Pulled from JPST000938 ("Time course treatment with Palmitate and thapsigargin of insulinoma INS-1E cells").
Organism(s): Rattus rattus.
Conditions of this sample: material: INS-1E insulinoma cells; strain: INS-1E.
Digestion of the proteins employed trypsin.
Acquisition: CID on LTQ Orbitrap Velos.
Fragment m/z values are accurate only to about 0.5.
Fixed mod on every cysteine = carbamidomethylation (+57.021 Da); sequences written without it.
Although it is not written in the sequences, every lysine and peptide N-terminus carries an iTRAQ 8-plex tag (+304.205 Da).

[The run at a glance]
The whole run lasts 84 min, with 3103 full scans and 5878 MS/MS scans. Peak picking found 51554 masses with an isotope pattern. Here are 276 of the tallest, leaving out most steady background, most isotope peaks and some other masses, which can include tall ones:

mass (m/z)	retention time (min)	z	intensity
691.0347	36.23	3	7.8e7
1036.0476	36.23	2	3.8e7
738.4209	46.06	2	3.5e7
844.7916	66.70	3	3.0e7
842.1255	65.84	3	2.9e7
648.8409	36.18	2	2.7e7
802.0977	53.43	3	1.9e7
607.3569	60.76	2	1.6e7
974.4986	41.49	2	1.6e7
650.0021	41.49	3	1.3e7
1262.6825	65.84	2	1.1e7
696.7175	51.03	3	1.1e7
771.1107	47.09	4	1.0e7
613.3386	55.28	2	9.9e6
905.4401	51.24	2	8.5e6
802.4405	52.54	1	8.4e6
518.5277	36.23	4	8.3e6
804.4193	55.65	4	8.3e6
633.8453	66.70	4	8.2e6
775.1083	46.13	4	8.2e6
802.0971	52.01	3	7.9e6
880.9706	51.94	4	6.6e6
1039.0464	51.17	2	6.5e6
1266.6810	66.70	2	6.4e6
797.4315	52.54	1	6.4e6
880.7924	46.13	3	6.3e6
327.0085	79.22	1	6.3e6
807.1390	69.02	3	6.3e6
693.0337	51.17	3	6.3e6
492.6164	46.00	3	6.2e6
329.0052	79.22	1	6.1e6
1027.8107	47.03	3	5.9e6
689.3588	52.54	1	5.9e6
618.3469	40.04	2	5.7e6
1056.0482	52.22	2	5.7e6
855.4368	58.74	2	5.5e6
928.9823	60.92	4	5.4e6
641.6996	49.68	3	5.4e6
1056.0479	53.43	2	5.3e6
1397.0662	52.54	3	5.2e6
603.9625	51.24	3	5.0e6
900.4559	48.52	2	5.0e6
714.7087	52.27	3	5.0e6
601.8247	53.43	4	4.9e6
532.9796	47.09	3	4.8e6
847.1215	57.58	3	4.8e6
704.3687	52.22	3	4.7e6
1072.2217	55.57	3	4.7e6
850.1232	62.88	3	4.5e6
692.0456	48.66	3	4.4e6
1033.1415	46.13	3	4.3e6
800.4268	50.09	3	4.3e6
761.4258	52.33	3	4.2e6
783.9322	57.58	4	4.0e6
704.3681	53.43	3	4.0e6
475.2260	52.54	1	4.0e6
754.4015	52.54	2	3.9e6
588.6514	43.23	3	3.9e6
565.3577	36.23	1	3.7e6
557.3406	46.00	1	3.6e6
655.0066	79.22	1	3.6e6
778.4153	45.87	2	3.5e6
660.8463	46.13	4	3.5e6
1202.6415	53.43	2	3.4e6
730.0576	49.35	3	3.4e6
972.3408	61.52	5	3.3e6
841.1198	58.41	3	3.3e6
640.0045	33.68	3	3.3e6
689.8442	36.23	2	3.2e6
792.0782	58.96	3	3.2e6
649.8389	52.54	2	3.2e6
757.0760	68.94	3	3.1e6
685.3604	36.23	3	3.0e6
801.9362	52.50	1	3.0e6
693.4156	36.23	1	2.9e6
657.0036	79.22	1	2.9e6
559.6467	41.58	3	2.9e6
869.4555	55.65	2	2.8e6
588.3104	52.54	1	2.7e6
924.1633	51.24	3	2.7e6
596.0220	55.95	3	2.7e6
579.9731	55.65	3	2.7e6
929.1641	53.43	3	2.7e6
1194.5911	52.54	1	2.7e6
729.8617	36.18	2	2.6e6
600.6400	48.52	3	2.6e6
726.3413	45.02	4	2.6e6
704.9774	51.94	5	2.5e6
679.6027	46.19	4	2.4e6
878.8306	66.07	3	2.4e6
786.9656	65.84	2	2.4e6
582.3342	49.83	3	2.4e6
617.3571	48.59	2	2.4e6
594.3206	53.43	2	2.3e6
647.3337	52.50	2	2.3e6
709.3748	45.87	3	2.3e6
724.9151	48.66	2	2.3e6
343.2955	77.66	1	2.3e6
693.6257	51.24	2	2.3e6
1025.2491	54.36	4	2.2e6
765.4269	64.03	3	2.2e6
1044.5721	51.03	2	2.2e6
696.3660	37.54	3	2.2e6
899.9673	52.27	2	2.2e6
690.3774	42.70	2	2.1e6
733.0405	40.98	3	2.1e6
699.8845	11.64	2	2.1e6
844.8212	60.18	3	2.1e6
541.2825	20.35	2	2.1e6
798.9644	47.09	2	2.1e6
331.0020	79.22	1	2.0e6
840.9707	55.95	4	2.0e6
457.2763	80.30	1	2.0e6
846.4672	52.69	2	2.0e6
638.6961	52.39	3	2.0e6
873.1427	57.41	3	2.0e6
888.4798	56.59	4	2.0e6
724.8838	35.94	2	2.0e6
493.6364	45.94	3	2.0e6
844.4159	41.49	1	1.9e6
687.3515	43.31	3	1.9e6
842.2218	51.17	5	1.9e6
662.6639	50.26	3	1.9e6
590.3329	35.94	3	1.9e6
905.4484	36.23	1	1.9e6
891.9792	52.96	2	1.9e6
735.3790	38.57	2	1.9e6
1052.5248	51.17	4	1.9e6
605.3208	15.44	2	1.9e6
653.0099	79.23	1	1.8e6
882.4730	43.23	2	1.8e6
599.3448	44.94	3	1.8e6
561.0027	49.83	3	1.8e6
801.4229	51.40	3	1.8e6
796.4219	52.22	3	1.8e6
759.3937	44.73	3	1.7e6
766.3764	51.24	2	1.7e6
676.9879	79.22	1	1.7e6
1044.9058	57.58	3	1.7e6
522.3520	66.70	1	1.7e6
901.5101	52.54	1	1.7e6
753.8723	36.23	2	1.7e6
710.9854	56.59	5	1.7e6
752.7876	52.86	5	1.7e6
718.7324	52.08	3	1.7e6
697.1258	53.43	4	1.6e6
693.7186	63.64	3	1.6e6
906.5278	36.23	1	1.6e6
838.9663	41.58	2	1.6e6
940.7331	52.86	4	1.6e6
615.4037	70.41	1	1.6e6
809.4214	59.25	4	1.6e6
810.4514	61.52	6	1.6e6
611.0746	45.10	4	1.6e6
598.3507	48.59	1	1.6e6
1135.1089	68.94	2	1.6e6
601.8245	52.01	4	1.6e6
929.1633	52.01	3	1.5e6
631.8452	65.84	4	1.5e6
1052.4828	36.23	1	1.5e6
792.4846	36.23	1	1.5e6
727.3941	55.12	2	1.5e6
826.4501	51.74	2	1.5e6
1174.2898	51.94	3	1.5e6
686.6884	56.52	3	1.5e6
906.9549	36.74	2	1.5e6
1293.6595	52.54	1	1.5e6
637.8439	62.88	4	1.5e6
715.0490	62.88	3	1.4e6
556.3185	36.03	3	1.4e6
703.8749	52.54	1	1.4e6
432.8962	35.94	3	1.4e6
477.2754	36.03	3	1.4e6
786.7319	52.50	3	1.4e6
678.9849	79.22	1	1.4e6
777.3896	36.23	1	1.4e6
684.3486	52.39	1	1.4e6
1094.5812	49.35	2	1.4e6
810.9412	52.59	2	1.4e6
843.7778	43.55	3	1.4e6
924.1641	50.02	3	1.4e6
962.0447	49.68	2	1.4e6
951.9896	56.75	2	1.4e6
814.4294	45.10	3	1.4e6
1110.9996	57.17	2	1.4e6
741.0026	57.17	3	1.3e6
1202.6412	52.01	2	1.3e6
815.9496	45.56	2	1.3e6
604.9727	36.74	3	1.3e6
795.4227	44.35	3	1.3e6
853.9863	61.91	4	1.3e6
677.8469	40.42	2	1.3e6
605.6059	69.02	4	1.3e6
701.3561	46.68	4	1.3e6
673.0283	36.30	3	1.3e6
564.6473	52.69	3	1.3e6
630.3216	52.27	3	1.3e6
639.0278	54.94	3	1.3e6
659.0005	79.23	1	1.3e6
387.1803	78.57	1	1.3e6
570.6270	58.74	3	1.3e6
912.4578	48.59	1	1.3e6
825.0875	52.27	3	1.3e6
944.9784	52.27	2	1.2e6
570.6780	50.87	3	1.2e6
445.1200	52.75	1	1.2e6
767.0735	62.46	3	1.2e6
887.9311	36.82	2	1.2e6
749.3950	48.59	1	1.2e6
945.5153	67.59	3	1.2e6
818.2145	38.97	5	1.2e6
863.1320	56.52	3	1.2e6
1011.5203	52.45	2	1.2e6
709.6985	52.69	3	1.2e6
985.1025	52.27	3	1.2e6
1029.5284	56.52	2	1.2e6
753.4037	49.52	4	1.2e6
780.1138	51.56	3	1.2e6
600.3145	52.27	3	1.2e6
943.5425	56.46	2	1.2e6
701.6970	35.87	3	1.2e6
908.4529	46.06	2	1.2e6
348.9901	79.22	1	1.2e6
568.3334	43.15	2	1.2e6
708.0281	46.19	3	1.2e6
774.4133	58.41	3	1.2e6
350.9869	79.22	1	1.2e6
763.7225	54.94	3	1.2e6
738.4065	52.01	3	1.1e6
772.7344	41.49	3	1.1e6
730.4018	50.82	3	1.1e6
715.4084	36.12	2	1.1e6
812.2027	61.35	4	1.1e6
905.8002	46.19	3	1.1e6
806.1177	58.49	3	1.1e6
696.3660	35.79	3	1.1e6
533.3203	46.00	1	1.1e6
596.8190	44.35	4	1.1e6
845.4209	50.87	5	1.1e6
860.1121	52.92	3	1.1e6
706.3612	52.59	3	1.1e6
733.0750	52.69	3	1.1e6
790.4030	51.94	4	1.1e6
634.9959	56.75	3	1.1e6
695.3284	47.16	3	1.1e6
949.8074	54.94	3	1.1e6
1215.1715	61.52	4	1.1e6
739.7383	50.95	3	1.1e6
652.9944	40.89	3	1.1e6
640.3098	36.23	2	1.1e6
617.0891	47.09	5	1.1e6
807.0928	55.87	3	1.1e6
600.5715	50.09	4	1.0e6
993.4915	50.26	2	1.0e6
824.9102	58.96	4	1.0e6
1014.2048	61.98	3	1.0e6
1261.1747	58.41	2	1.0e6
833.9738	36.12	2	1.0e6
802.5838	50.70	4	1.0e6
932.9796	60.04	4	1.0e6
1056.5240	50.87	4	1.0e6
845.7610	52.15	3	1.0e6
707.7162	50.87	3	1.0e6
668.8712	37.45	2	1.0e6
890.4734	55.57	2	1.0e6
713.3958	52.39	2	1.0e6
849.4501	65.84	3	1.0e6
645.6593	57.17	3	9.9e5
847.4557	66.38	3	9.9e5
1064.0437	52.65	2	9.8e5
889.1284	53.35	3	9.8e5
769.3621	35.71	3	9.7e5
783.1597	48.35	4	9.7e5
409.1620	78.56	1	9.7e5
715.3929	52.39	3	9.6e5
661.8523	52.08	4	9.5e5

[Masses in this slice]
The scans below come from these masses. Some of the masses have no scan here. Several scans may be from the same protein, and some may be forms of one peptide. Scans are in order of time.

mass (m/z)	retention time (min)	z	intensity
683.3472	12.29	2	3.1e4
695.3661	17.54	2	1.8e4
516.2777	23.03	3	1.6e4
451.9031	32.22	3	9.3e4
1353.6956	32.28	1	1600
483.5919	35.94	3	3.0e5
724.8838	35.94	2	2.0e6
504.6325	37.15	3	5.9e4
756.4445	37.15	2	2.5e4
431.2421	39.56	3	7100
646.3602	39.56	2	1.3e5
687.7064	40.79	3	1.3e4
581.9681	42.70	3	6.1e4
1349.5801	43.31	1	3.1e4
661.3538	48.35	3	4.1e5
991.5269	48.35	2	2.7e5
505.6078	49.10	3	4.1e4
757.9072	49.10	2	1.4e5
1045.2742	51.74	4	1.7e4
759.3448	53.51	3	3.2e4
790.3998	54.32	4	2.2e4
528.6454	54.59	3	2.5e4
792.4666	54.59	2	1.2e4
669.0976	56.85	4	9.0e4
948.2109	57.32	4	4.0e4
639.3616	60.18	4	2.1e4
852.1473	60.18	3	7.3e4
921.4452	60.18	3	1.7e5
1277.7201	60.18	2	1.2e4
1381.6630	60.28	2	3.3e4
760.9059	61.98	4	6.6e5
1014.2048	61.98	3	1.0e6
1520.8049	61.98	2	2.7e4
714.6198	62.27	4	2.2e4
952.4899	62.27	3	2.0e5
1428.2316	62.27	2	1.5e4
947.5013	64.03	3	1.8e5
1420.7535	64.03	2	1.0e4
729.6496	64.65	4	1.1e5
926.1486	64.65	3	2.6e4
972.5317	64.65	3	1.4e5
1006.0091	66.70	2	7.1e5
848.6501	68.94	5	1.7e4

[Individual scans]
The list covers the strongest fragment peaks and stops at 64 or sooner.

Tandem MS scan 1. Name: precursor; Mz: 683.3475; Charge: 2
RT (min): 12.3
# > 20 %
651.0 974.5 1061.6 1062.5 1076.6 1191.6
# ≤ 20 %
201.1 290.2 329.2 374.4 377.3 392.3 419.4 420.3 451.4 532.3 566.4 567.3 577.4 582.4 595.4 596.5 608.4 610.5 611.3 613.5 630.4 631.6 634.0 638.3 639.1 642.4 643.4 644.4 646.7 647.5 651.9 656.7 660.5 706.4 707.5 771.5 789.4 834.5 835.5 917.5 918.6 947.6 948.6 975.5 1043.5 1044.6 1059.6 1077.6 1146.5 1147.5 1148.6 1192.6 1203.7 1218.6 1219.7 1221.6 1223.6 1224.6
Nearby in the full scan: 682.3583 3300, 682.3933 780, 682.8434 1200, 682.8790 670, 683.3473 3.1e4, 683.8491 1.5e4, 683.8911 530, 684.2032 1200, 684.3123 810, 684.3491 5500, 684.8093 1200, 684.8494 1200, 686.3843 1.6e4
Match: SGQEQIEDR
Estimated confidence: 99%
From: Huntingtin interacting protein 1 related (Hip1r, F1LML7, Rattus norvegicus)
Fragment annotation:
- y2, 290.2
- b1, 392.3
- y3, 419.4
- y4, 532.3
- b3, 577.4
- y5-18, 642.4
- y5-17, 643.4
- y5-17 isotope, 644.4
- y5, 660.5
- b4, 706.4
- b4 isotope, 707.5
- y6-18, 771.5
- y6, 789.4
- b5, 834.5
- b5 isotope, 835.5
- y7, 917.5
- b6, 947.6
- b6 isotope, 948.6
- y8, 974.5
- y8 isotope, 975.5
- b7-17, 1059.6
- b7, 1076.6
- b7 isotope, 1077.6
- b8, 1191.6
- b8 isotope, 1192.6

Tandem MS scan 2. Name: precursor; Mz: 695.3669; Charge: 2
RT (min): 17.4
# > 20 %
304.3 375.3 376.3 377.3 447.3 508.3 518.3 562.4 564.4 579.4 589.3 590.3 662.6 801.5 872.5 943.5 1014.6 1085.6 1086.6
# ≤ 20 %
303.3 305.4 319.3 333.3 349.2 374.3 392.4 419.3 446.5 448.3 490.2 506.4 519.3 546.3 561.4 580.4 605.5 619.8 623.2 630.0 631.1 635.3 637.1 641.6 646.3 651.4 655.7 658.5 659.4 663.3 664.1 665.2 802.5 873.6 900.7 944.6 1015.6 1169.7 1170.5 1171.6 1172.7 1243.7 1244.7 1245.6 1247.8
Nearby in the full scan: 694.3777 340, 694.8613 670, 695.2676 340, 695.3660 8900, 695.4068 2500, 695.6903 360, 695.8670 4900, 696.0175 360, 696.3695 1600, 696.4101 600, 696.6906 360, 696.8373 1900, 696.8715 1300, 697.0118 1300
Match: AAAPADVGEER
Estimated confidence: 99%
From: RNA methyltransferase (Mepce, G3V656, Rattus norvegicus)
Fragment annotation:
- y2, 304.3
- b1, 376.3
- a2, 419.3
- b2, 447.3
- b2 isotope, 448.3
- y4, 490.2
- b3, 518.3
- b3 isotope, 519.3
- y5, 589.3
- y5 isotope, 590.3
- a5, 658.5
- b6, 801.5
- b6 isotope, 802.5
- y8, 872.5
- y8 isotope, 873.6
- b7, 900.7
- y9, 943.5
- y9 isotope, 944.6
- y10, 1014.6
- y10 isotope, 1015.6

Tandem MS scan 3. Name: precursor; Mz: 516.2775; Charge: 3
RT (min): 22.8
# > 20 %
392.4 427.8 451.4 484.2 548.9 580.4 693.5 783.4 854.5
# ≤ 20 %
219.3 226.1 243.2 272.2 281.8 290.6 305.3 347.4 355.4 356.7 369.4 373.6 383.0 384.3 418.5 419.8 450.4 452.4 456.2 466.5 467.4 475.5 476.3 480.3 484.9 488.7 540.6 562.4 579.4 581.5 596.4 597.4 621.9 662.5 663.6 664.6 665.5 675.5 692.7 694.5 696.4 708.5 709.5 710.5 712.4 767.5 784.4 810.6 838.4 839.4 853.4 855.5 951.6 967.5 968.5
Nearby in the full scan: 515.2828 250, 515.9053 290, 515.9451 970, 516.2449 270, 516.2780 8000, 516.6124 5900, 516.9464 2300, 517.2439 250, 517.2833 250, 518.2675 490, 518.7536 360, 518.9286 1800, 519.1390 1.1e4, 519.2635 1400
Match: unknown

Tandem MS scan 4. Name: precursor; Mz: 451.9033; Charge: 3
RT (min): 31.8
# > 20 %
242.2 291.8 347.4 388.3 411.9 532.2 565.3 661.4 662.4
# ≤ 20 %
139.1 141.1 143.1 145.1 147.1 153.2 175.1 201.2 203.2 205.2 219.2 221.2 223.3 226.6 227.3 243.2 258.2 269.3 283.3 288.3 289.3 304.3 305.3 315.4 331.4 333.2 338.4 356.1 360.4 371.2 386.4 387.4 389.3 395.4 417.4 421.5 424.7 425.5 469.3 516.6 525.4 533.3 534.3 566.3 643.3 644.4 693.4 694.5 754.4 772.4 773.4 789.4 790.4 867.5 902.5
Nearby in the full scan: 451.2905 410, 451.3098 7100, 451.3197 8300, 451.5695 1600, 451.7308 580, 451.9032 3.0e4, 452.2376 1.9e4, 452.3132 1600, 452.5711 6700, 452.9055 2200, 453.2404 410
Match: M(+15.99)LQEDELR
Estimated confidence: 99%
From: ADP-ribosylation factor 5 (Arf5, P84083, Rattus norvegicus)
Fragment annotation:
- y1, 175.1
- b1^2+, 226.6
- b2^2+, 283.3
- y2, 288.3
- y5^2+, 331.4
- b3^2+, 347.4
- y6-18^2+, 386.4
- y6^2+, 395.4
- b4^2+, 411.9
- y3, 417.4
- b5^2+, 469.3
- y4, 532.2
- y4 isotope, 533.3
- b2, 565.3
- b2 isotope, 566.3
- y5-18, 643.3
- y5-18 isotope, 644.4
- y5, 661.4
- y5 isotope, 662.4
- b3, 693.4
- b3 isotope, 694.5
- y6-17, 772.4
- y6-17 isotope, 773.4
- y6, 789.4
- y6 isotope, 790.4
- y7, 902.5

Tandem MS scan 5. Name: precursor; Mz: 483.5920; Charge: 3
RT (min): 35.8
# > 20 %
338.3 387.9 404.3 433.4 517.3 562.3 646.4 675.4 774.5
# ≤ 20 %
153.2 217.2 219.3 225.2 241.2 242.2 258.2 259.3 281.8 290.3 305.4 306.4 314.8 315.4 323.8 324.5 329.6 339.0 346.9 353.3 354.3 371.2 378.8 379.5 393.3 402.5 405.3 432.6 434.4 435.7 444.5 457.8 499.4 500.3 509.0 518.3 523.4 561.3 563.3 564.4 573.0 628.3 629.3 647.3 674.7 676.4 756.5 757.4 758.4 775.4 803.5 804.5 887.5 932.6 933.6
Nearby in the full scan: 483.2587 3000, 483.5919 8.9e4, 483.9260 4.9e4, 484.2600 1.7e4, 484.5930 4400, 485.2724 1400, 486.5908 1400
Match: QELQELNDR
Estimated confidence: 99%
From: Peripherin (Prph, P21807, Rattus norvegicus)
Fragment annotation:
- b2^2+, 281.8
- y2, 290.3
- y5^2+, 323.8
- b3^2+, 338.3
- y6-18^2+, 378.8
- y6^2+, 387.9
- b4^2+, 402.5
- y3, 404.3
- b1, 433.4
- b1 isotope, 434.4
- y7^2+, 444.5
- y4-18, 499.4
- y8^2+, 509.0
- y4, 517.3
- y4 isotope, 518.3
- b6^2+, 523.4
- b2, 562.3
- b2 isotope, 563.3
- y5, 646.4
- y5 isotope, 647.3
- b3, 675.4
- b3 isotope, 676.4
- y6-17, 757.4
- y6-17 isotope, 758.4
- y6, 774.5
- y6 isotope, 775.4
- b4, 803.5
- b4 isotope, 804.5
- y7, 887.5
- b5, 932.6
- b5 isotope, 933.6

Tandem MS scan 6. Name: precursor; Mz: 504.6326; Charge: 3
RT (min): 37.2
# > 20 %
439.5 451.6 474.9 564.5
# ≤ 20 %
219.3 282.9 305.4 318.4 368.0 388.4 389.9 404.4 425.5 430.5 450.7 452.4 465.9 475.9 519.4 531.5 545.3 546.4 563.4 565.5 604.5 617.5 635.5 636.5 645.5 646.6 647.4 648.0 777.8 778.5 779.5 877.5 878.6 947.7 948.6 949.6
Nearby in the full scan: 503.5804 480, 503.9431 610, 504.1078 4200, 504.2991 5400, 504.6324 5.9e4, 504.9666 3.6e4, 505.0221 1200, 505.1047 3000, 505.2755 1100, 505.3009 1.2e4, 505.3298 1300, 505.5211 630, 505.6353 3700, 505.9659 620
Match: VDGSDVALK
Estimated confidence: 99%
From: Protein transport protein Sec31A (Sec31a, Q9Z2Q1, Rattus norvegicus)
Fragment annotation:
- y2^2+, 282.9
- y3^2+, 318.4
- b5^2+, 389.9
- b1, 404.4
- y5^2+, 425.5
- b6^2+, 439.5
- y1, 451.6
- y1 isotope, 452.4
- b7^2+, 474.9
- b2, 519.4
- b8^2+, 531.5
- y2, 564.5
- y2 isotope, 565.5
- y3, 635.5
- y3 isotope, 636.5
- b5, 778.5
- b5 isotope, 779.5
- b6, 877.5
- b6 isotope, 878.6
- b7, 948.6
- b7 isotope, 949.6

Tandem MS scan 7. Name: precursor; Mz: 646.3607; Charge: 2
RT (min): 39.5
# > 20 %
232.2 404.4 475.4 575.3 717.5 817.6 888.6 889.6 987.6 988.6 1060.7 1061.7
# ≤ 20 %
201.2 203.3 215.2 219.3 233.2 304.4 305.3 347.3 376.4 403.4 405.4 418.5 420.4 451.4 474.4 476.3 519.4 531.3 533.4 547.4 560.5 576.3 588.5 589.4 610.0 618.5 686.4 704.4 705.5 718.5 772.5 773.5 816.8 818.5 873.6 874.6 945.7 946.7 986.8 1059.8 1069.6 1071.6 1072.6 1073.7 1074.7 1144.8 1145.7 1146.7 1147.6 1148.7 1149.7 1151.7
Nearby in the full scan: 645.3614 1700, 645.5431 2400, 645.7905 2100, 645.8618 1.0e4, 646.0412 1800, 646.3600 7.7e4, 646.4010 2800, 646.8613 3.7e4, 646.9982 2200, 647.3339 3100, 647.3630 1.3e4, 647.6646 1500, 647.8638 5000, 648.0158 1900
Match: VALEVEDGR
Estimated confidence: 99%
From: [histone H3]-trimethyl-L-lysine(4) demethylase (Kdm5c, A0ABK0LYB6, Rattus norvegicus)
Fragment annotation:
- y2-17, 215.2
- y2, 232.2
- y3, 347.3
- a1, 376.4
- b1, 404.4
- b1 isotope, 405.4
- b2, 475.4
- y4, 476.3
- a3, 560.5
- y5, 575.3
- y5 isotope, 576.3
- b3, 588.5
- b3 isotope, 589.4
- y6-18, 686.4
- y6, 704.4
- y6 isotope, 705.5
- b4, 717.5
- b4 isotope, 718.5
- y7, 817.6
- y7 isotope, 818.5
- y8, 888.6
- y8 isotope, 889.6
- b6, 945.7
- b6 isotope, 946.7
- b7, 1060.7
- b7 isotope, 1061.7

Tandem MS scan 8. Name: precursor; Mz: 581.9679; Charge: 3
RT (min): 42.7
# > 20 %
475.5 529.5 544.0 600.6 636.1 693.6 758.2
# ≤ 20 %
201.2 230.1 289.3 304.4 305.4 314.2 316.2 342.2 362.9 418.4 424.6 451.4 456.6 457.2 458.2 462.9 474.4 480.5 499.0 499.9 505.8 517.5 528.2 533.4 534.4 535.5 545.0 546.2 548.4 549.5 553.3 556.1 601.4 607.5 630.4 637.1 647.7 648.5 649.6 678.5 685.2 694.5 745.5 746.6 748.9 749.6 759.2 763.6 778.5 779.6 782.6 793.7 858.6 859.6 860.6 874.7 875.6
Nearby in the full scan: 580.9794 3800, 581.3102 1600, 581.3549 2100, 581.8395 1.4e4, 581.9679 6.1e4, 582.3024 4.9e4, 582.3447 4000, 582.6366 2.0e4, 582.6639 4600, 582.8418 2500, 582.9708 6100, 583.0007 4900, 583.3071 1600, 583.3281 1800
Match: not identified

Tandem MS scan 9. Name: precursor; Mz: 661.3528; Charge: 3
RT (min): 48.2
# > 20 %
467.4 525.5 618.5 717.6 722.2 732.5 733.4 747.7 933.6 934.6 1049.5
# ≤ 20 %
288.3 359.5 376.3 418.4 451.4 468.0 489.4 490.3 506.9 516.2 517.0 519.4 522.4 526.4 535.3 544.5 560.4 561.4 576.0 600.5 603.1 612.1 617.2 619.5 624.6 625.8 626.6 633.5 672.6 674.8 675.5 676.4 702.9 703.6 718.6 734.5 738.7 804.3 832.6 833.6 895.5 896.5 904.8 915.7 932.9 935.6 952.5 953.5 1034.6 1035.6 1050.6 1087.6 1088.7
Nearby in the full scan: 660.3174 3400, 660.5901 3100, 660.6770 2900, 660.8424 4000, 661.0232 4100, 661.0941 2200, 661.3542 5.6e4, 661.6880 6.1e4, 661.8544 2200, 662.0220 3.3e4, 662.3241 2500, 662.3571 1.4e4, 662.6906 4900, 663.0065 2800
Match: LTVVDTPGYGDAINSR
Estimated confidence: 99%
From: Septin-2 (Septin2, Q91Y81, Rattus norvegicus)
Fragment annotation:
- y3, 376.3
- b1, 418.4
- y4, 489.4
- b2, 519.4
- y10^2+, 525.5
- b8^2+, 544.5
- y5, 560.4
- y5 isotope, 561.4
- y11^2+, 576.0
- b3-18, 600.5
- b9-18^2+, 617.2
- b3, 618.5
- b3 isotope, 619.5
- y12-18^2+, 624.6
- b9^2+, 625.8
- y12^2+, 633.5
- y6, 675.5
- y6 isotope, 676.4
- b4, 717.6
- b4 isotope, 718.6
- y7, 732.5
- y7 isotope, 733.4
- b12^2+, 747.7
- b13^2+, 804.3
- b5, 832.6
- b5 isotope, 833.6
- y8, 895.5
- y8 isotope, 896.5
- b15^2+, 904.8
- b6-18, 915.7
- b6, 933.6
- b6 isotope, 934.6
- y9, 952.5
- y9 isotope, 953.5
- y10, 1049.5
- y10 isotope, 1050.6
- b8, 1087.6
- b8 isotope, 1088.7

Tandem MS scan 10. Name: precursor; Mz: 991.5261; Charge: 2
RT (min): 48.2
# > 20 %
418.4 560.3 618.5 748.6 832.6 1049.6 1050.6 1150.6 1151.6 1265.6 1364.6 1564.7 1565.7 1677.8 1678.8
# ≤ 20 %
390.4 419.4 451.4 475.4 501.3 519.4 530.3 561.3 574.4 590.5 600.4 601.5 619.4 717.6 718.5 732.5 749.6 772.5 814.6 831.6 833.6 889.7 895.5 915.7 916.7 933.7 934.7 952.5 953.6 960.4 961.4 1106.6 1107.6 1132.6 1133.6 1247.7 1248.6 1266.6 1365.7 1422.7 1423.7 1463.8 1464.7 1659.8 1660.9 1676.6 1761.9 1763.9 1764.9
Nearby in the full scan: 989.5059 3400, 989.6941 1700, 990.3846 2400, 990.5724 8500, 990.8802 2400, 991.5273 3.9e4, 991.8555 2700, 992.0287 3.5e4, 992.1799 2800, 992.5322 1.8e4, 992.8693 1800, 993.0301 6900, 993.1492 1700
The same neutral mass as scan 9, in a different charge state and at about the same time. Recurring here: that scan's b3, b4, b5, b6, y5, y8, y9 and y10.
Match: LTVVDTPGYGDAINSR
Estimated confidence: 99%
From: Septin-2 (Septin2, Q91Y81, Rattus norvegicus)
Fragment annotation:
- a1, 390.4
- b1, 418.4
- b1 isotope, 419.4
- b2-18, 501.3
- b2, 519.4
- y5, 560.3
- y5 isotope, 561.3
- a3, 590.5
- b3-18, 600.4
- b3, 618.5
- b3 isotope, 619.4
- b4, 717.6
- b4 isotope, 718.5
- b5-18, 814.6
- b5, 832.6
- b5 isotope, 833.6
- y8, 895.5
- b6-18, 915.7
- b6-18 isotope, 916.7
- b6, 933.7
- b6 isotope, 934.7
- y9, 952.5
- y9 isotope, 953.6
- y10, 1049.6
- y10 isotope, 1050.6
- y11-18, 1132.6
- y11, 1150.6
- y11 isotope, 1151.6
- y12-18, 1247.7
- y12-17, 1248.6
- y12, 1265.6
- y12 isotope, 1266.6
- y13, 1364.6
- y13 isotope, 1365.7
- b11, 1422.7
- b11 isotope, 1423.7
- y14, 1463.8
- y14 isotope, 1464.7
- y15, 1564.7
- y15 isotope, 1565.7

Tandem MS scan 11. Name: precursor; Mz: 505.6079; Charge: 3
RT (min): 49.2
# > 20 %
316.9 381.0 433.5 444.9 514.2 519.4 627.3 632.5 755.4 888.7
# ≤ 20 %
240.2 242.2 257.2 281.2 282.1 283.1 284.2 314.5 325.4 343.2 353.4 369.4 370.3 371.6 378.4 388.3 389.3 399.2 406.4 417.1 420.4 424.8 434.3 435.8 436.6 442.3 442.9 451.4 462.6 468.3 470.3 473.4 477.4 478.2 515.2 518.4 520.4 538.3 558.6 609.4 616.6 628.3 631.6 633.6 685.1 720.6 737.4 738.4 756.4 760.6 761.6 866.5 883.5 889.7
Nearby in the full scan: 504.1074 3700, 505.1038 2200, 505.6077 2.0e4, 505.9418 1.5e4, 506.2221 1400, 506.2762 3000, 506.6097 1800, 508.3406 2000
Match: TLLQQLDDHQ
Estimated confidence: 99%
From: Pre-mRNA processing factor 40 homolog B (Prpf40b, A0ABK0M0G0, Rattus norvegicus)
Fragment annotation:
- y5^2+, 314.5
- y6-18^2+, 369.4
- y6^2+ or a1, 378.4
- y3, 399.2
- b1, 406.4
- y7^2+, 442.3
- b5^2+, 444.9
- y4, 514.2
- y4 isotope, 515.2
- b2, 519.4
- b2 isotope, 520.4
- y5, 627.3
- y5 isotope, 628.3
- b3, 632.5
- b3 isotope, 633.6
- b9^2+, 685.1
- y6-18, 737.4
- y6-17, 738.4
- y6, 755.4
- y6 isotope, 756.4
- b4, 760.6
- b4 isotope, 761.6
- y7, 883.5
- b5, 888.7
- b5 isotope, 889.7

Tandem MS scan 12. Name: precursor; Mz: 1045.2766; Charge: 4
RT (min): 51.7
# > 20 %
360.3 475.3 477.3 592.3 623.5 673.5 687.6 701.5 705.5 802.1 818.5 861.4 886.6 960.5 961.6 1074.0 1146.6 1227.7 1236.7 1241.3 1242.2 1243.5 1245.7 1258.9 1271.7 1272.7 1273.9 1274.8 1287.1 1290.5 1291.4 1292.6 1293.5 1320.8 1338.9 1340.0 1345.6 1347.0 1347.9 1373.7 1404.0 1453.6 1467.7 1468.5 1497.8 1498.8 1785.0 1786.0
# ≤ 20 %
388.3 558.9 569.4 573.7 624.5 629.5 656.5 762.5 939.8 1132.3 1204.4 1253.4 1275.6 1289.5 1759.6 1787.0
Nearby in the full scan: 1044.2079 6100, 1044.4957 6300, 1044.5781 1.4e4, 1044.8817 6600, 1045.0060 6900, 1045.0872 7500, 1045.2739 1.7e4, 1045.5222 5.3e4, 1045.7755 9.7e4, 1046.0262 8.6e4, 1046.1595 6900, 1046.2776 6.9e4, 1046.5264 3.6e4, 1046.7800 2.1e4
Match: TYSWDN(+0.98)AQVILVGNKCDLEDERVVSAEDGQR with an M+2 precursor
Estimated confidence: 40%
Not ruled out: TYSWDNAQVILVGNKCDLEDERVVSAEDGQR with an M+3 precursor - 35%; TYSWDNAQ(+0.98)VILVGNKCDLEDERVVSAEDGQR with an M+2 precursor - 10%; TYSWDNAQVILVGN(+0.98)KCDLEDERVVSAEDGQR with an M+2 precursor - 5%
From: GTP-binding protein Rab-3D (Rab3d, Q63942, Rattus norvegicus)
Fragment annotation, assuming the first:
- y3, 360.3
- y4, 475.3
- y10^2+, 558.9
- b2, 569.4
- y15^3+, 573.7
- y11^2+, 623.5
- b3, 656.5
- y7, 762.5
- y14^2+, 802.1
- y8, 861.4
- y16^2+, 939.8
- y9, 960.5
- y26^3+, 1074.0
- y17-18^2+, 1146.6
- y11-18, 1227.7
- y19^2+, 1241.3
- y11, 1245.7
- b8-18, 1253.4
- b8, 1271.7
- b8 isotope, 1272.7
- y20^2+, 1290.5
- y21^2+, 1347.0
- y22^2+, 1404.0
- y23^2+, 1453.6

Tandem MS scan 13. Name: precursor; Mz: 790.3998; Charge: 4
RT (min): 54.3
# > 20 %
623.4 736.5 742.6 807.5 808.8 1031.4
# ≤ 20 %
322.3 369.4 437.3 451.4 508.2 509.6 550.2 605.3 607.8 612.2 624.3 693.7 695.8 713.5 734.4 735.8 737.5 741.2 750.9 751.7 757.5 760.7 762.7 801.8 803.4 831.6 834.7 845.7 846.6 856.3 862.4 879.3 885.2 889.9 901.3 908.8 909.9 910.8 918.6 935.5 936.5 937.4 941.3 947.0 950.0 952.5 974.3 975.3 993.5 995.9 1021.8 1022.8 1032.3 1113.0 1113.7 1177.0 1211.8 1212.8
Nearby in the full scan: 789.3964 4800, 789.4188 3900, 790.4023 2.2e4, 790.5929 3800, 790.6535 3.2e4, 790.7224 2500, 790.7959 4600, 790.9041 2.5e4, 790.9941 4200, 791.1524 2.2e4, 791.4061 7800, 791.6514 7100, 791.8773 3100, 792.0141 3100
Match: KPALGFYDTSEENYQALDADFR
Estimated confidence: 99%
From: Cell division cycle 5-like protein (Cdc5l, O08837, Rattus norvegicus)
Fragment annotation:
- y2, 322.3
- b1^2+, 369.4
- y3, 437.3
- y4, 508.2
- y5-18, 605.3
- b6^2+, 612.2
- y5, 623.4
- y5 isotope, 624.3
- b7^2+, 693.7
- y12^2+, 735.8
- y6, 736.5
- y7, 807.5
- b2, 834.7
- b11^2+, 909.9
- y8, 935.5
- y8 isotope, 936.5
- b12^2+, 974.3
- b13^2+, 1031.4
- b14^2+, 1113.0
- y21^2+, 1211.8

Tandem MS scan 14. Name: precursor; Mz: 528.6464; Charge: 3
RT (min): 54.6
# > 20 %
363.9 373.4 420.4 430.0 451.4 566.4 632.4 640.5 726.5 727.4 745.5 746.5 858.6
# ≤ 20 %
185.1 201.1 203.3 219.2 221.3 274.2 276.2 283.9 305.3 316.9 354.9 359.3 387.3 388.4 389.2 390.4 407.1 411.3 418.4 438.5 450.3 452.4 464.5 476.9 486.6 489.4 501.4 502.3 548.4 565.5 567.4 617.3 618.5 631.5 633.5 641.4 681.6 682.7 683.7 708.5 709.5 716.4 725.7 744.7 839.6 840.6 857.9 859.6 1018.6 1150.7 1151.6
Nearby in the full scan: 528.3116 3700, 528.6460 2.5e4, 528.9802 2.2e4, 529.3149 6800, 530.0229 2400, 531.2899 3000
Match: LVDIICDK
Estimated confidence: 99%
From: GTP-binding protein Rab-3D (Rab3d, Q63942, Rattus norvegicus) (or a close relative)
Fragment annotation:
- y2^2+, 283.9
- y3-18^2+, 354.9
- y3^2+, 363.9
- b4^2+, 373.4
- y4-18^2+, 411.3
- b1, 418.4
- y4^2+, 420.4
- b5^2+, 430.0
- y1, 451.4
- y1 isotope, 452.4
- y5^2+, 476.9
- a2, 489.4
- y2-18, 548.4
- y2, 566.4
- b3, 632.4
- b3 isotope, 633.5
- y3-18, 708.5
- y3, 726.5
- y3 isotope, 727.4
- b4, 745.5
- b4 isotope, 746.5
- y4, 839.6
- b5, 858.6
- b5 isotope, 859.6
- b6, 1018.6

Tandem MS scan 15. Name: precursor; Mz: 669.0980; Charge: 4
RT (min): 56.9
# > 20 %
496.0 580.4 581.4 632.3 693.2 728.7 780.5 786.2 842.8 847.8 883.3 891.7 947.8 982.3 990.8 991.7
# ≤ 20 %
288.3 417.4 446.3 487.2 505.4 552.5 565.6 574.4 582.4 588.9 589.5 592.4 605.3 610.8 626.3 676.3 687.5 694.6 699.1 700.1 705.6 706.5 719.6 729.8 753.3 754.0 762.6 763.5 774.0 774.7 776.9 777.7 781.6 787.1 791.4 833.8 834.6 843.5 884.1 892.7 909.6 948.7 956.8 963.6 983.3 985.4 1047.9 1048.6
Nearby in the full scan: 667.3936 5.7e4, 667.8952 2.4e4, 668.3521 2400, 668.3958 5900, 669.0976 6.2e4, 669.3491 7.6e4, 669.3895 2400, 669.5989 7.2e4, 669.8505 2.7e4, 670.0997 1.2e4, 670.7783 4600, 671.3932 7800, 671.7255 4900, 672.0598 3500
Match: SLSLGEVLDGDRM(+15.99)AESLYEIR
Estimated confidence: 99%
From: Transmembrane 9 superfamily member 1 (Tm9sf1, Q66HF2, Rattus norvegicus)
Fragment annotation:
- y2, 288.3
- y3, 417.4
- b7^2+, 496.0
- b2, 505.4
- b8^2+, 552.5
- b3-18, 574.4
- y4, 580.4
- y4 isotope, 581.4
- b3, 592.4
- b4, 705.6
- b4 isotope, 706.5
- y12^2+, 728.7
- b5, 762.6
- b12^2+, 774.0
- y13-18^2+, 776.9
- y6, 780.5
- y6 isotope, 781.6
- y13^2+, 786.2
- y14^2+, 842.8
- b13^2+, 847.8
- b14^2+, 883.3
- b6, 891.7
- b6 isotope, 892.7
- y7, 909.6
- b15^2+ or y16-18^2+, 947.8
- y8-17, 963.6
- b16-18^2+, 982.3
- y17^2+, 985.4
- b17^2+, 1047.9

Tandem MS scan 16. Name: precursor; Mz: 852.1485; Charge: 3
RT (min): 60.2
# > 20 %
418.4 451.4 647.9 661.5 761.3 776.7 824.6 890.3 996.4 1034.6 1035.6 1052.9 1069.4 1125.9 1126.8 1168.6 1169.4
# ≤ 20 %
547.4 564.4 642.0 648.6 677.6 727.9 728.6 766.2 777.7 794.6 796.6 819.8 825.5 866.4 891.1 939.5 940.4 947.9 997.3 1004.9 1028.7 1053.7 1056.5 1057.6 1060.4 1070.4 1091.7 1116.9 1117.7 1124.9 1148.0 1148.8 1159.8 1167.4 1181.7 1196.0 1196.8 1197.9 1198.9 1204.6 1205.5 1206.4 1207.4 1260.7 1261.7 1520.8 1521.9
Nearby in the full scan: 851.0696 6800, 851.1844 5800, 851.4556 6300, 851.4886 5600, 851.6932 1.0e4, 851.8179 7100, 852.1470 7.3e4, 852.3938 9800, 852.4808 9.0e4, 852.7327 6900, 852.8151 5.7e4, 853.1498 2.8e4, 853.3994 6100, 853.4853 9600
Match: LENYPIPELGPNDVLLK with a sodium ion in place of a proton (+21.982 Da) (unlocalised)
Estimated confidence: 90%
From: Sorbitol dehydrogenase (Sord, P27867, Rattus norvegicus)
Fragment annotation:
- b1, 418.4
- y1, 451.4
- b2, 547.4
- y2, 564.4
- y9^2+, 647.9
- b3, 661.5
- y3, 677.6
- y11^2+, 761.3
- y4, 776.7
- y4 isotope, 777.7
- b4, 824.6
- b4 isotope, 825.5
- y13^2+, 866.4
- b13^2+, 890.3
- b14^2+, 939.5
- y14^2+, 947.9
- y15^2+, 1004.9
- b6, 1034.6
- b6 isotope, 1035.6
- b16^2+, 1052.9
- y16^2+, 1069.4
- y7, 1124.9
- y8, 1181.7
- b8, 1260.7
- b8 isotope, 1261.7
- y11, 1520.8
- y11 isotope, 1521.9

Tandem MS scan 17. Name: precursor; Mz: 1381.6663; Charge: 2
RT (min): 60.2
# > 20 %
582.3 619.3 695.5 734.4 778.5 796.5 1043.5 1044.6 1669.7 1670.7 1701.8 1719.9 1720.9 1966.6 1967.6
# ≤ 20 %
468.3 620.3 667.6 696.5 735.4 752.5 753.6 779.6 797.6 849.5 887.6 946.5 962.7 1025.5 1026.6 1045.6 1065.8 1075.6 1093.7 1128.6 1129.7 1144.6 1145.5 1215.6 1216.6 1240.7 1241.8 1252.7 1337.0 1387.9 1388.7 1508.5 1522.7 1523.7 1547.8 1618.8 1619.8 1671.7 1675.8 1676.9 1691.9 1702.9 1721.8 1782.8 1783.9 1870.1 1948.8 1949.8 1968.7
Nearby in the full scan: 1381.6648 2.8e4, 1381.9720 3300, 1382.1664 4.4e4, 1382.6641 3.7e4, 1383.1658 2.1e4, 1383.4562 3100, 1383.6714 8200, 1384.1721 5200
Match: YNLTPSIFFCATPPDDGNLCR
Estimated confidence: 99%
From: Sorbitol dehydrogenase (Sord, P27867, Rattus norvegicus)
Fragment annotation:
- b1, 468.3
- b2, 582.3
- y5, 619.3
- y5 isotope, 620.3
- a3, 667.6
- b3, 695.5
- b3 isotope, 696.5
- y6, 734.4
- y6 isotope, 735.4
- b4-18, 778.5
- b4, 796.5
- b4 isotope, 797.6
- y7, 849.5
- y8, 946.5
- b6-18, 962.7
- y9-18 or y18-18^2+, 1025.5
- y9, 1043.5
- y9 isotope, 1044.6
- b7-18, 1075.6
- b7, 1093.7
- y10, 1144.6
- y10 isotope, 1145.5
- y11, 1215.6
- y11 isotope, 1216.6
- b8, 1240.7
- b8 isotope, 1241.8
- b9, 1387.9
- y13, 1522.7
- y13 isotope, 1523.7
- b10, 1547.8
- b11, 1618.8
- b11 isotope, 1619.8
- y14, 1669.7
- y14 isotope, 1670.7
- a12, 1691.9
- b12, 1719.9
- b12 isotope, 1720.9
- y15, 1782.8
- y15 isotope, 1783.9
- y16, 1870.1
- y17-18, 1948.8

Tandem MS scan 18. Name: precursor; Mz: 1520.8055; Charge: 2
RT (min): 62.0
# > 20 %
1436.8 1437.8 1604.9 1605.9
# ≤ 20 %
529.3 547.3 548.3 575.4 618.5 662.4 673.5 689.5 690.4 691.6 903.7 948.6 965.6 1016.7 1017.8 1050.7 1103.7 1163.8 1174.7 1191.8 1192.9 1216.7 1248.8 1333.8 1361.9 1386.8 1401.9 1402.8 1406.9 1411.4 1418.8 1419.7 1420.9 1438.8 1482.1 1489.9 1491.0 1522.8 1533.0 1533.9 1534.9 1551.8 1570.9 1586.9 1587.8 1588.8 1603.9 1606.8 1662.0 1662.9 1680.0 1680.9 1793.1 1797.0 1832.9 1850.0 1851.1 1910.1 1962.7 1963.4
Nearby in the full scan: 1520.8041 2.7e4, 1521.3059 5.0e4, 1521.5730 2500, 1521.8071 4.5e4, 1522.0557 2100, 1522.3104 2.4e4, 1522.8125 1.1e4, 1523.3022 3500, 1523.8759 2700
Match: RNDFQLIGIQDGYLSLLQDSGEVR
Estimated confidence: 99%
From: Eukaryotic translation initiation factor 5A-1 (Eif5a, Q3T1J1, Rattus norvegicus)
Fragment annotation:
- y5, 547.3
- y5 isotope, 548.3
- b2, 575.4
- b3-17, 673.5
- b3, 690.4
- b3 isotope, 691.6
- y8, 903.7
- b5, 965.6
- a6, 1050.7
- a7, 1163.8
- b7-17, 1174.7
- b7, 1191.8
- b7 isotope, 1192.9
- y11, 1216.7
- b8, 1248.8
- a9, 1333.8
- b9, 1361.9
- y13-18, 1418.8
- y13, 1436.8
- y13 isotope, 1437.8
- b10, 1489.9
- b10 isotope, 1491.0
- y14, 1551.8
- b11-18, 1586.9
- b11-17, 1587.8
- b11-17 isotope, 1588.8
- b11, 1604.9
- b11 isotope, 1605.9
- b12, 1662.0
- y17, 1850.0
- y17 isotope, 1851.1
- a14, 1910.1

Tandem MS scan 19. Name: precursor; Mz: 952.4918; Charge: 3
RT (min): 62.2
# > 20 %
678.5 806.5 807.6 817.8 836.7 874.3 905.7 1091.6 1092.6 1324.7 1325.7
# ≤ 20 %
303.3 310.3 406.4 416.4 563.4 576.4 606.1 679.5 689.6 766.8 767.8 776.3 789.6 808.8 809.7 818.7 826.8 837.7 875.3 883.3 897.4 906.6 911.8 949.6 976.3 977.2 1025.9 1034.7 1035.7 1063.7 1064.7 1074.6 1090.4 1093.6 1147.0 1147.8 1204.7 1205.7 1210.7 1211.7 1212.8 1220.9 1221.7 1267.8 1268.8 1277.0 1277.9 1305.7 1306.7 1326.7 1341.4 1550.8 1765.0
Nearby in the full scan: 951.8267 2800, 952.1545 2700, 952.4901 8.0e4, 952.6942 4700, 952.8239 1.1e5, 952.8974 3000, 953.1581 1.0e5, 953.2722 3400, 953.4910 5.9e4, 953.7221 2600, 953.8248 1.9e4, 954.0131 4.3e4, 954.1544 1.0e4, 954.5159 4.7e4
Match: TGILM(+15.99)LNM(+15.99)GGPETLGEVQDFLQR
Estimated confidence: 99%
From: Ferrochelatase (Fech, A0A8I6GEM4, Rattus norvegicus)
Fragment annotation:
- y2, 303.3
- b1, 406.4
- y3, 416.4
- y4, 563.4
- b3, 576.4
- b8^2+, 606.1
- y5, 678.5
- y5 isotope, 679.5
- b4, 689.6
- b12^2+, 776.3
- y6-17, 789.6
- y6, 806.5
- y6 isotope, 807.6
- b13-18^2+, 817.8
- b13^2+, 826.8
- b5, 836.7
- b5 isotope, 837.7
- b14-18^2+, 874.3
- b14^2+, 883.3
- y16^2+, 897.4
- y7, 905.7
- y7 isotope, 906.6
- b15^2+, 911.8
- b6, 949.6
- b16^2+, 976.3
- b17^2+, 1025.9
- y8, 1034.7
- y8 isotope, 1035.7
- b7, 1063.7
- b7 isotope, 1064.7
- y9-17, 1074.6
- y9, 1091.6
- y9 isotope, 1092.6
- y10, 1204.7
- y10 isotope, 1205.7
- b8, 1210.7
- b8 isotope, 1211.7
- b20^2+, 1220.9
- b9, 1267.8
- b9 isotope, 1268.8
- y11, 1305.7
- y11 isotope, 1306.7
- b10, 1324.7
- b10 isotope, 1325.7
- b22^2+, 1341.4
- b12, 1550.8
- b14, 1765.0

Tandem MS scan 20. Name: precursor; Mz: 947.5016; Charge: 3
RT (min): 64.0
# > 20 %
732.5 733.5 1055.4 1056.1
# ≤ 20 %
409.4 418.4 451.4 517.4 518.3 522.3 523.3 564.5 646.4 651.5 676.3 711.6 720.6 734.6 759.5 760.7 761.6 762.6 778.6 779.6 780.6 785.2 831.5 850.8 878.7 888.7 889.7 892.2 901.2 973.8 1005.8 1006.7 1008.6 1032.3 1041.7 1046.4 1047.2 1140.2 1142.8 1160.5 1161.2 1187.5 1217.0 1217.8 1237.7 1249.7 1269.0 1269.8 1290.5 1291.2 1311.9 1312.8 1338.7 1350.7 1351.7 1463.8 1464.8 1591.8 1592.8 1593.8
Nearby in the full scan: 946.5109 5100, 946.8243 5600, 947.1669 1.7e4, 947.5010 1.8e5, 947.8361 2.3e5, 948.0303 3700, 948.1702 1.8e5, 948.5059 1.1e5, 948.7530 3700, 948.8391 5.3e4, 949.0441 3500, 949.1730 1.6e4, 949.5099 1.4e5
Match: IVFDTQGDGILGAGSCGGVPILFSR
Estimated confidence: 99%
From: Nuclear pore complex protein Nup133 (Nup133, D3Z8B2, Rattus norvegicus)
Fragment annotation:
- y3, 409.4
- b1, 418.4
- b2, 517.4
- y4, 522.3
- b3-18, 646.4
- y6, 732.5
- y6 isotope, 733.5
- b4, 779.6
- b4 isotope, 780.6
- y7, 831.5
- b18^2+, 1005.8
- b6, 1008.6
- b19^2+, 1055.4
- b21^2+, 1160.5
- b22^2+, 1217.0
- b9, 1237.7
- y12, 1249.7
- b23^2+, 1290.5
- b10, 1350.7
- b10 isotope, 1351.7
- b11, 1463.8
- b11 isotope, 1464.8
- b13, 1591.8
- b13 isotope, 1592.8

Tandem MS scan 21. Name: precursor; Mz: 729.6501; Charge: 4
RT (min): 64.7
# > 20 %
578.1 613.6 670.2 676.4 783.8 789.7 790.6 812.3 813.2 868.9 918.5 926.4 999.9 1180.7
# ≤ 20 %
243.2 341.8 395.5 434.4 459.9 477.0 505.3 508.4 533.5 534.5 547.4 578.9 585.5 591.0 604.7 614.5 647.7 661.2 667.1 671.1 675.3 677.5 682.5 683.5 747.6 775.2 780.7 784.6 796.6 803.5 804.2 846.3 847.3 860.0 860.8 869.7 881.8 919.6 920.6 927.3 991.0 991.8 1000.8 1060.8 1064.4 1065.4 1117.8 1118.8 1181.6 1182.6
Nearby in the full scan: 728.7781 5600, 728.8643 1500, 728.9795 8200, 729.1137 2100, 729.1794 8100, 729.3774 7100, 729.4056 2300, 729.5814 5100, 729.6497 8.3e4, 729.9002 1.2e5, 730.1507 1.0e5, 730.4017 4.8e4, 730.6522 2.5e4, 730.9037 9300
Match: ELELEFDLGNLLASDRNPPTVLR
Estimated confidence: 99%
From: Ribosome biogenesis regulatory protein homolog (Rrs1, A1A5P2, Rattus norvegicus)
Fragment annotation:
- y6^2+, 341.8
- b1, 434.4
- y8^2+, 477.0
- y9^2+, 534.5
- b2, 547.4
- y10^2+, 578.1
- y5, 585.5
- b7^2+, 591.0
- y11^2+, 613.6
- y18^3+ or b9-18^2+, 667.1
- y12^2+, 670.2
- b3, 676.4
- b3 isotope, 677.5
- y6, 682.5
- y6 isotope, 683.5
- b11-18^2+, 780.7
- y14^2+, 783.8
- b11^2+ or b4, 789.7
- y7, 796.6
- y15^2+, 812.3
- b12^2+, 846.3
- y16^2+, 868.9
- b13^2+, 881.8
- b5, 918.5
- b5 isotope, 919.6
- y17^2+, 926.4
- y18^2+, 999.9
- b16^2+, 1060.8
- y19^2+, 1064.4
- b17^2+, 1117.8
- b7, 1180.7
- b7 isotope, 1181.6

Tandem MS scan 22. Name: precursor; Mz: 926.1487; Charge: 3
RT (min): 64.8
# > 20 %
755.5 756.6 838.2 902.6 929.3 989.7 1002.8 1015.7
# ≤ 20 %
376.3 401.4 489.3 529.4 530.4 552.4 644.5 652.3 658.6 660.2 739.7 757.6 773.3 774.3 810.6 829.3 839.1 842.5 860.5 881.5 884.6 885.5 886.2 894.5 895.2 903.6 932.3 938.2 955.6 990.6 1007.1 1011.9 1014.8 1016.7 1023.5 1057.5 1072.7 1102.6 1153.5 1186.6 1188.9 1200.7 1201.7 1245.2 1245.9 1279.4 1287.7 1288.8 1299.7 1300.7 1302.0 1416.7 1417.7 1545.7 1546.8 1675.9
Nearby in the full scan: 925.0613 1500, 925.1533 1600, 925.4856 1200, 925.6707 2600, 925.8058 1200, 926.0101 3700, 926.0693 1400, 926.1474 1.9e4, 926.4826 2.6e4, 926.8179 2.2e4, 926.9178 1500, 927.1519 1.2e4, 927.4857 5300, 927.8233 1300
Match: ALYSYIGQSEEELSFPEGALIR
Estimated confidence: 99%
From: F-BAR and double SH3 domains protein 1 (Fchsd1, A6J3E2, Rattus norvegicus)
Fragment annotation:
- b1, 376.3
- y3, 401.4
- b2, 489.3
- y5, 529.4
- y6, 658.6
- b4, 739.7
- y7, 755.5
- y7 isotope, 756.6
- b11^2+, 773.3
- b12^2+, 838.2
- y16^2+, 881.5
- b5-18 or y8-18, 884.6
- b13^2+, 894.5
- y8 or b5, 902.6
- b14-18^2+ or y17-18^2+, 929.3
- y17^2+ or b14^2+, 938.2
- y9, 989.7
- y9 isotope, 990.6
- b15-18^2+, 1002.8
- b6, 1015.7
- b6 isotope, 1016.7
- b7, 1072.7
- y10, 1102.6
- b19^2+, 1188.9
- b8, 1200.7
- b8 isotope, 1201.7
- b20^2+, 1245.2
- b9, 1287.7
- b9 isotope, 1288.8
- b21^2+, 1302.0
- b10, 1416.7
- b10 isotope, 1417.7
- b11, 1545.7
- b11 isotope, 1546.8

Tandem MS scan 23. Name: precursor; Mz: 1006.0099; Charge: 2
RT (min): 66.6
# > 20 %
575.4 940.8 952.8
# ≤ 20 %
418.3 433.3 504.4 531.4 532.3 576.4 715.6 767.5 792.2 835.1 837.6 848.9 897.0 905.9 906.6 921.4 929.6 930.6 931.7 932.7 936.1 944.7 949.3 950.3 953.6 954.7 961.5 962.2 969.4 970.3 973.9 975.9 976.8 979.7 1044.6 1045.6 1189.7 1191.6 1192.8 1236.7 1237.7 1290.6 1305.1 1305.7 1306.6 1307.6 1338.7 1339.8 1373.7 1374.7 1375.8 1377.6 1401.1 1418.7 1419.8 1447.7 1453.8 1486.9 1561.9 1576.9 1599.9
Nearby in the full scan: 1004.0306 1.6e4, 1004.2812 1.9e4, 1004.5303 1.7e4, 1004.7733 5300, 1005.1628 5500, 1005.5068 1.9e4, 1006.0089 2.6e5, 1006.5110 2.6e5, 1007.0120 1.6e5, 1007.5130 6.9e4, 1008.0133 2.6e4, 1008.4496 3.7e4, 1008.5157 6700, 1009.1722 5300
Match: unknown

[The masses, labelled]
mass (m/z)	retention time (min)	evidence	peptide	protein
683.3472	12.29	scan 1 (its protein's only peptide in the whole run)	SGQEQIEDR	Hip1r (rests on one peptide)
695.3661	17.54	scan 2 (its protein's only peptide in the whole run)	AAAPADVGEER	Mepce (rests on one peptide)
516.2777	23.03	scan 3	unlabelled	-
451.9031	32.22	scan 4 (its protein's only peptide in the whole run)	M(+15.99)LQEDELR	Arf5 (rests on one peptide)
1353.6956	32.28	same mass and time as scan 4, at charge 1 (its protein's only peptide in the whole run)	M(+15.99)LQEDELR	Arf5 (rests on one peptide)
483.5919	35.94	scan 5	QELQELNDR	Prph
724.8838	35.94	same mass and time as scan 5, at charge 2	QELQELNDR	Prph
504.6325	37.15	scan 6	VDGSDVALK	Sec31a
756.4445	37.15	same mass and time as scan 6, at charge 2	VDGSDVALK	Sec31a
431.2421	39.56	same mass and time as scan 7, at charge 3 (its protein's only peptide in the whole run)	VALEVEDGR	Kdm5c (rests on one peptide)
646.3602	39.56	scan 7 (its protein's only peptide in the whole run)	VALEVEDGR	Kdm5c (rests on one peptide)
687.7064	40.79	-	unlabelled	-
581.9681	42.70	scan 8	unlabelled	-
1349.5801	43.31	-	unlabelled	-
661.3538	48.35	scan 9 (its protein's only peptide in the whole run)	LTVVDTPGYGDAINSR	Septin2 (rests on one peptide)
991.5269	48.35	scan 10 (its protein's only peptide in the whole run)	LTVVDTPGYGDAINSR	Septin2 (rests on one peptide)
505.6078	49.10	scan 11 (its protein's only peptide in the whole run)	TLLQQLDDHQ	Prpf40b (rests on one peptide)
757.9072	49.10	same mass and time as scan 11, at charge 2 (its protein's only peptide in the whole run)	TLLQQLDDHQ	Prpf40b (rests on one peptide)
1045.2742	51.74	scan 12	TYSWDN(+0.98)AQVILVGNKCDLEDERVVSAEDGQR with an M+2 precursor (uncertain)	Rab3d
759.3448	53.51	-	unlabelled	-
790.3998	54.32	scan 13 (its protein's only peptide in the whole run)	KPALGFYDTSEENYQALDADFR	Cdc5l (rests on one peptide)
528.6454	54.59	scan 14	LVDIICDK	Rab3d (or a close relative)
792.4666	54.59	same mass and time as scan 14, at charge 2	LVDIICDK	Rab3d (or a close relative)
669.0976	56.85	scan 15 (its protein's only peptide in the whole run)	SLSLGEVLDGDRM(+15.99)AESLYEIR	Tm9sf1 (rests on one peptide)
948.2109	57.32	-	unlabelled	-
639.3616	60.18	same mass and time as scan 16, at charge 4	LENYPIPELGPNDVLLK with a sodium ion in place of a proton (+21.982 Da) (unlocalised)	Sord
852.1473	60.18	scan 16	LENYPIPELGPNDVLLK plus a sodium ion in place of a proton (+21.982 Da), site not determined	Sord
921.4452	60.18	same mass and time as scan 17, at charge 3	YNLTPSIFFCATPPDDGNLCR	Sord
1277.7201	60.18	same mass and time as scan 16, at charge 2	LENYPIPELGPNDVLLK plus a sodium ion in place of a proton (+21.982 Da), site not determined	Sord
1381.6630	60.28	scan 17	YNLTPSIFFCATPPDDGNLCR	Sord
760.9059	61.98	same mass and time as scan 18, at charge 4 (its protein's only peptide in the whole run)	RNDFQLIGIQDGYLSLLQDSGEVR	Eif5a (rests on one peptide)
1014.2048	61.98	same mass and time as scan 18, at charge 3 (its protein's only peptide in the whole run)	RNDFQLIGIQDGYLSLLQDSGEVR	Eif5a (rests on one peptide)
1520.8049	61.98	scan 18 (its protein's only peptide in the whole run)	RNDFQLIGIQDGYLSLLQDSGEVR	Eif5a (rests on one peptide)
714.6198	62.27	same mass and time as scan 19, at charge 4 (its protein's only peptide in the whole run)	TGILM(+15.99)LNM(+15.99)GGPETLGEVQDFLQR	Fech (rests on one peptide)
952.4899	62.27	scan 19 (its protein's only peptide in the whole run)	TGILM(+15.99)LNM(+15.99)GGPETLGEVQDFLQR	Fech (rests on one peptide)
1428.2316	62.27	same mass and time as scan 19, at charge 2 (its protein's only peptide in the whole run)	TGILM(+15.99)LNM(+15.99)GGPETLGEVQDFLQR	Fech (rests on one peptide)
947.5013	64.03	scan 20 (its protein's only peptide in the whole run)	IVFDTQGDGILGAGSCGGVPILFSR	Nup133 (rests on one peptide)
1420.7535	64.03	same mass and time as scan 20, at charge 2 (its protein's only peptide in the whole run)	IVFDTQGDGILGAGSCGGVPILFSR	Nup133 (rests on one peptide)
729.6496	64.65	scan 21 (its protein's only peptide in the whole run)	ELELEFDLGNLLASDRNPPTVLR	Rrs1 (rests on one peptide)
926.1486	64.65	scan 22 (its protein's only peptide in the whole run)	ALYSYIGQSEEELSFPEGALIR	Fchsd1 (rests on one peptide)
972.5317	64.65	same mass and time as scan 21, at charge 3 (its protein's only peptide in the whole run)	ELELEFDLGNLLASDRNPPTVLR	Rrs1 (rests on one peptide)
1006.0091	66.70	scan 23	unlabelled	-
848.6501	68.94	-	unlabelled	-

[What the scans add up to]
- Scans 12 and 14: 2 peptides of GTP-binding protein Rab-3D (Rab3d, Q63942, Rattus norvegicus). These scans cover residues 122-152 and 179-186 of its 219 residues. 1 of the peptides could also come from a close relative.
- Scans 16 and 17: 2 peptides of Sorbitol dehydrogenase (Sord, P27867, Rattus norvegicus). These scans cover residues 22-38 and 111-131 of its 357 residues.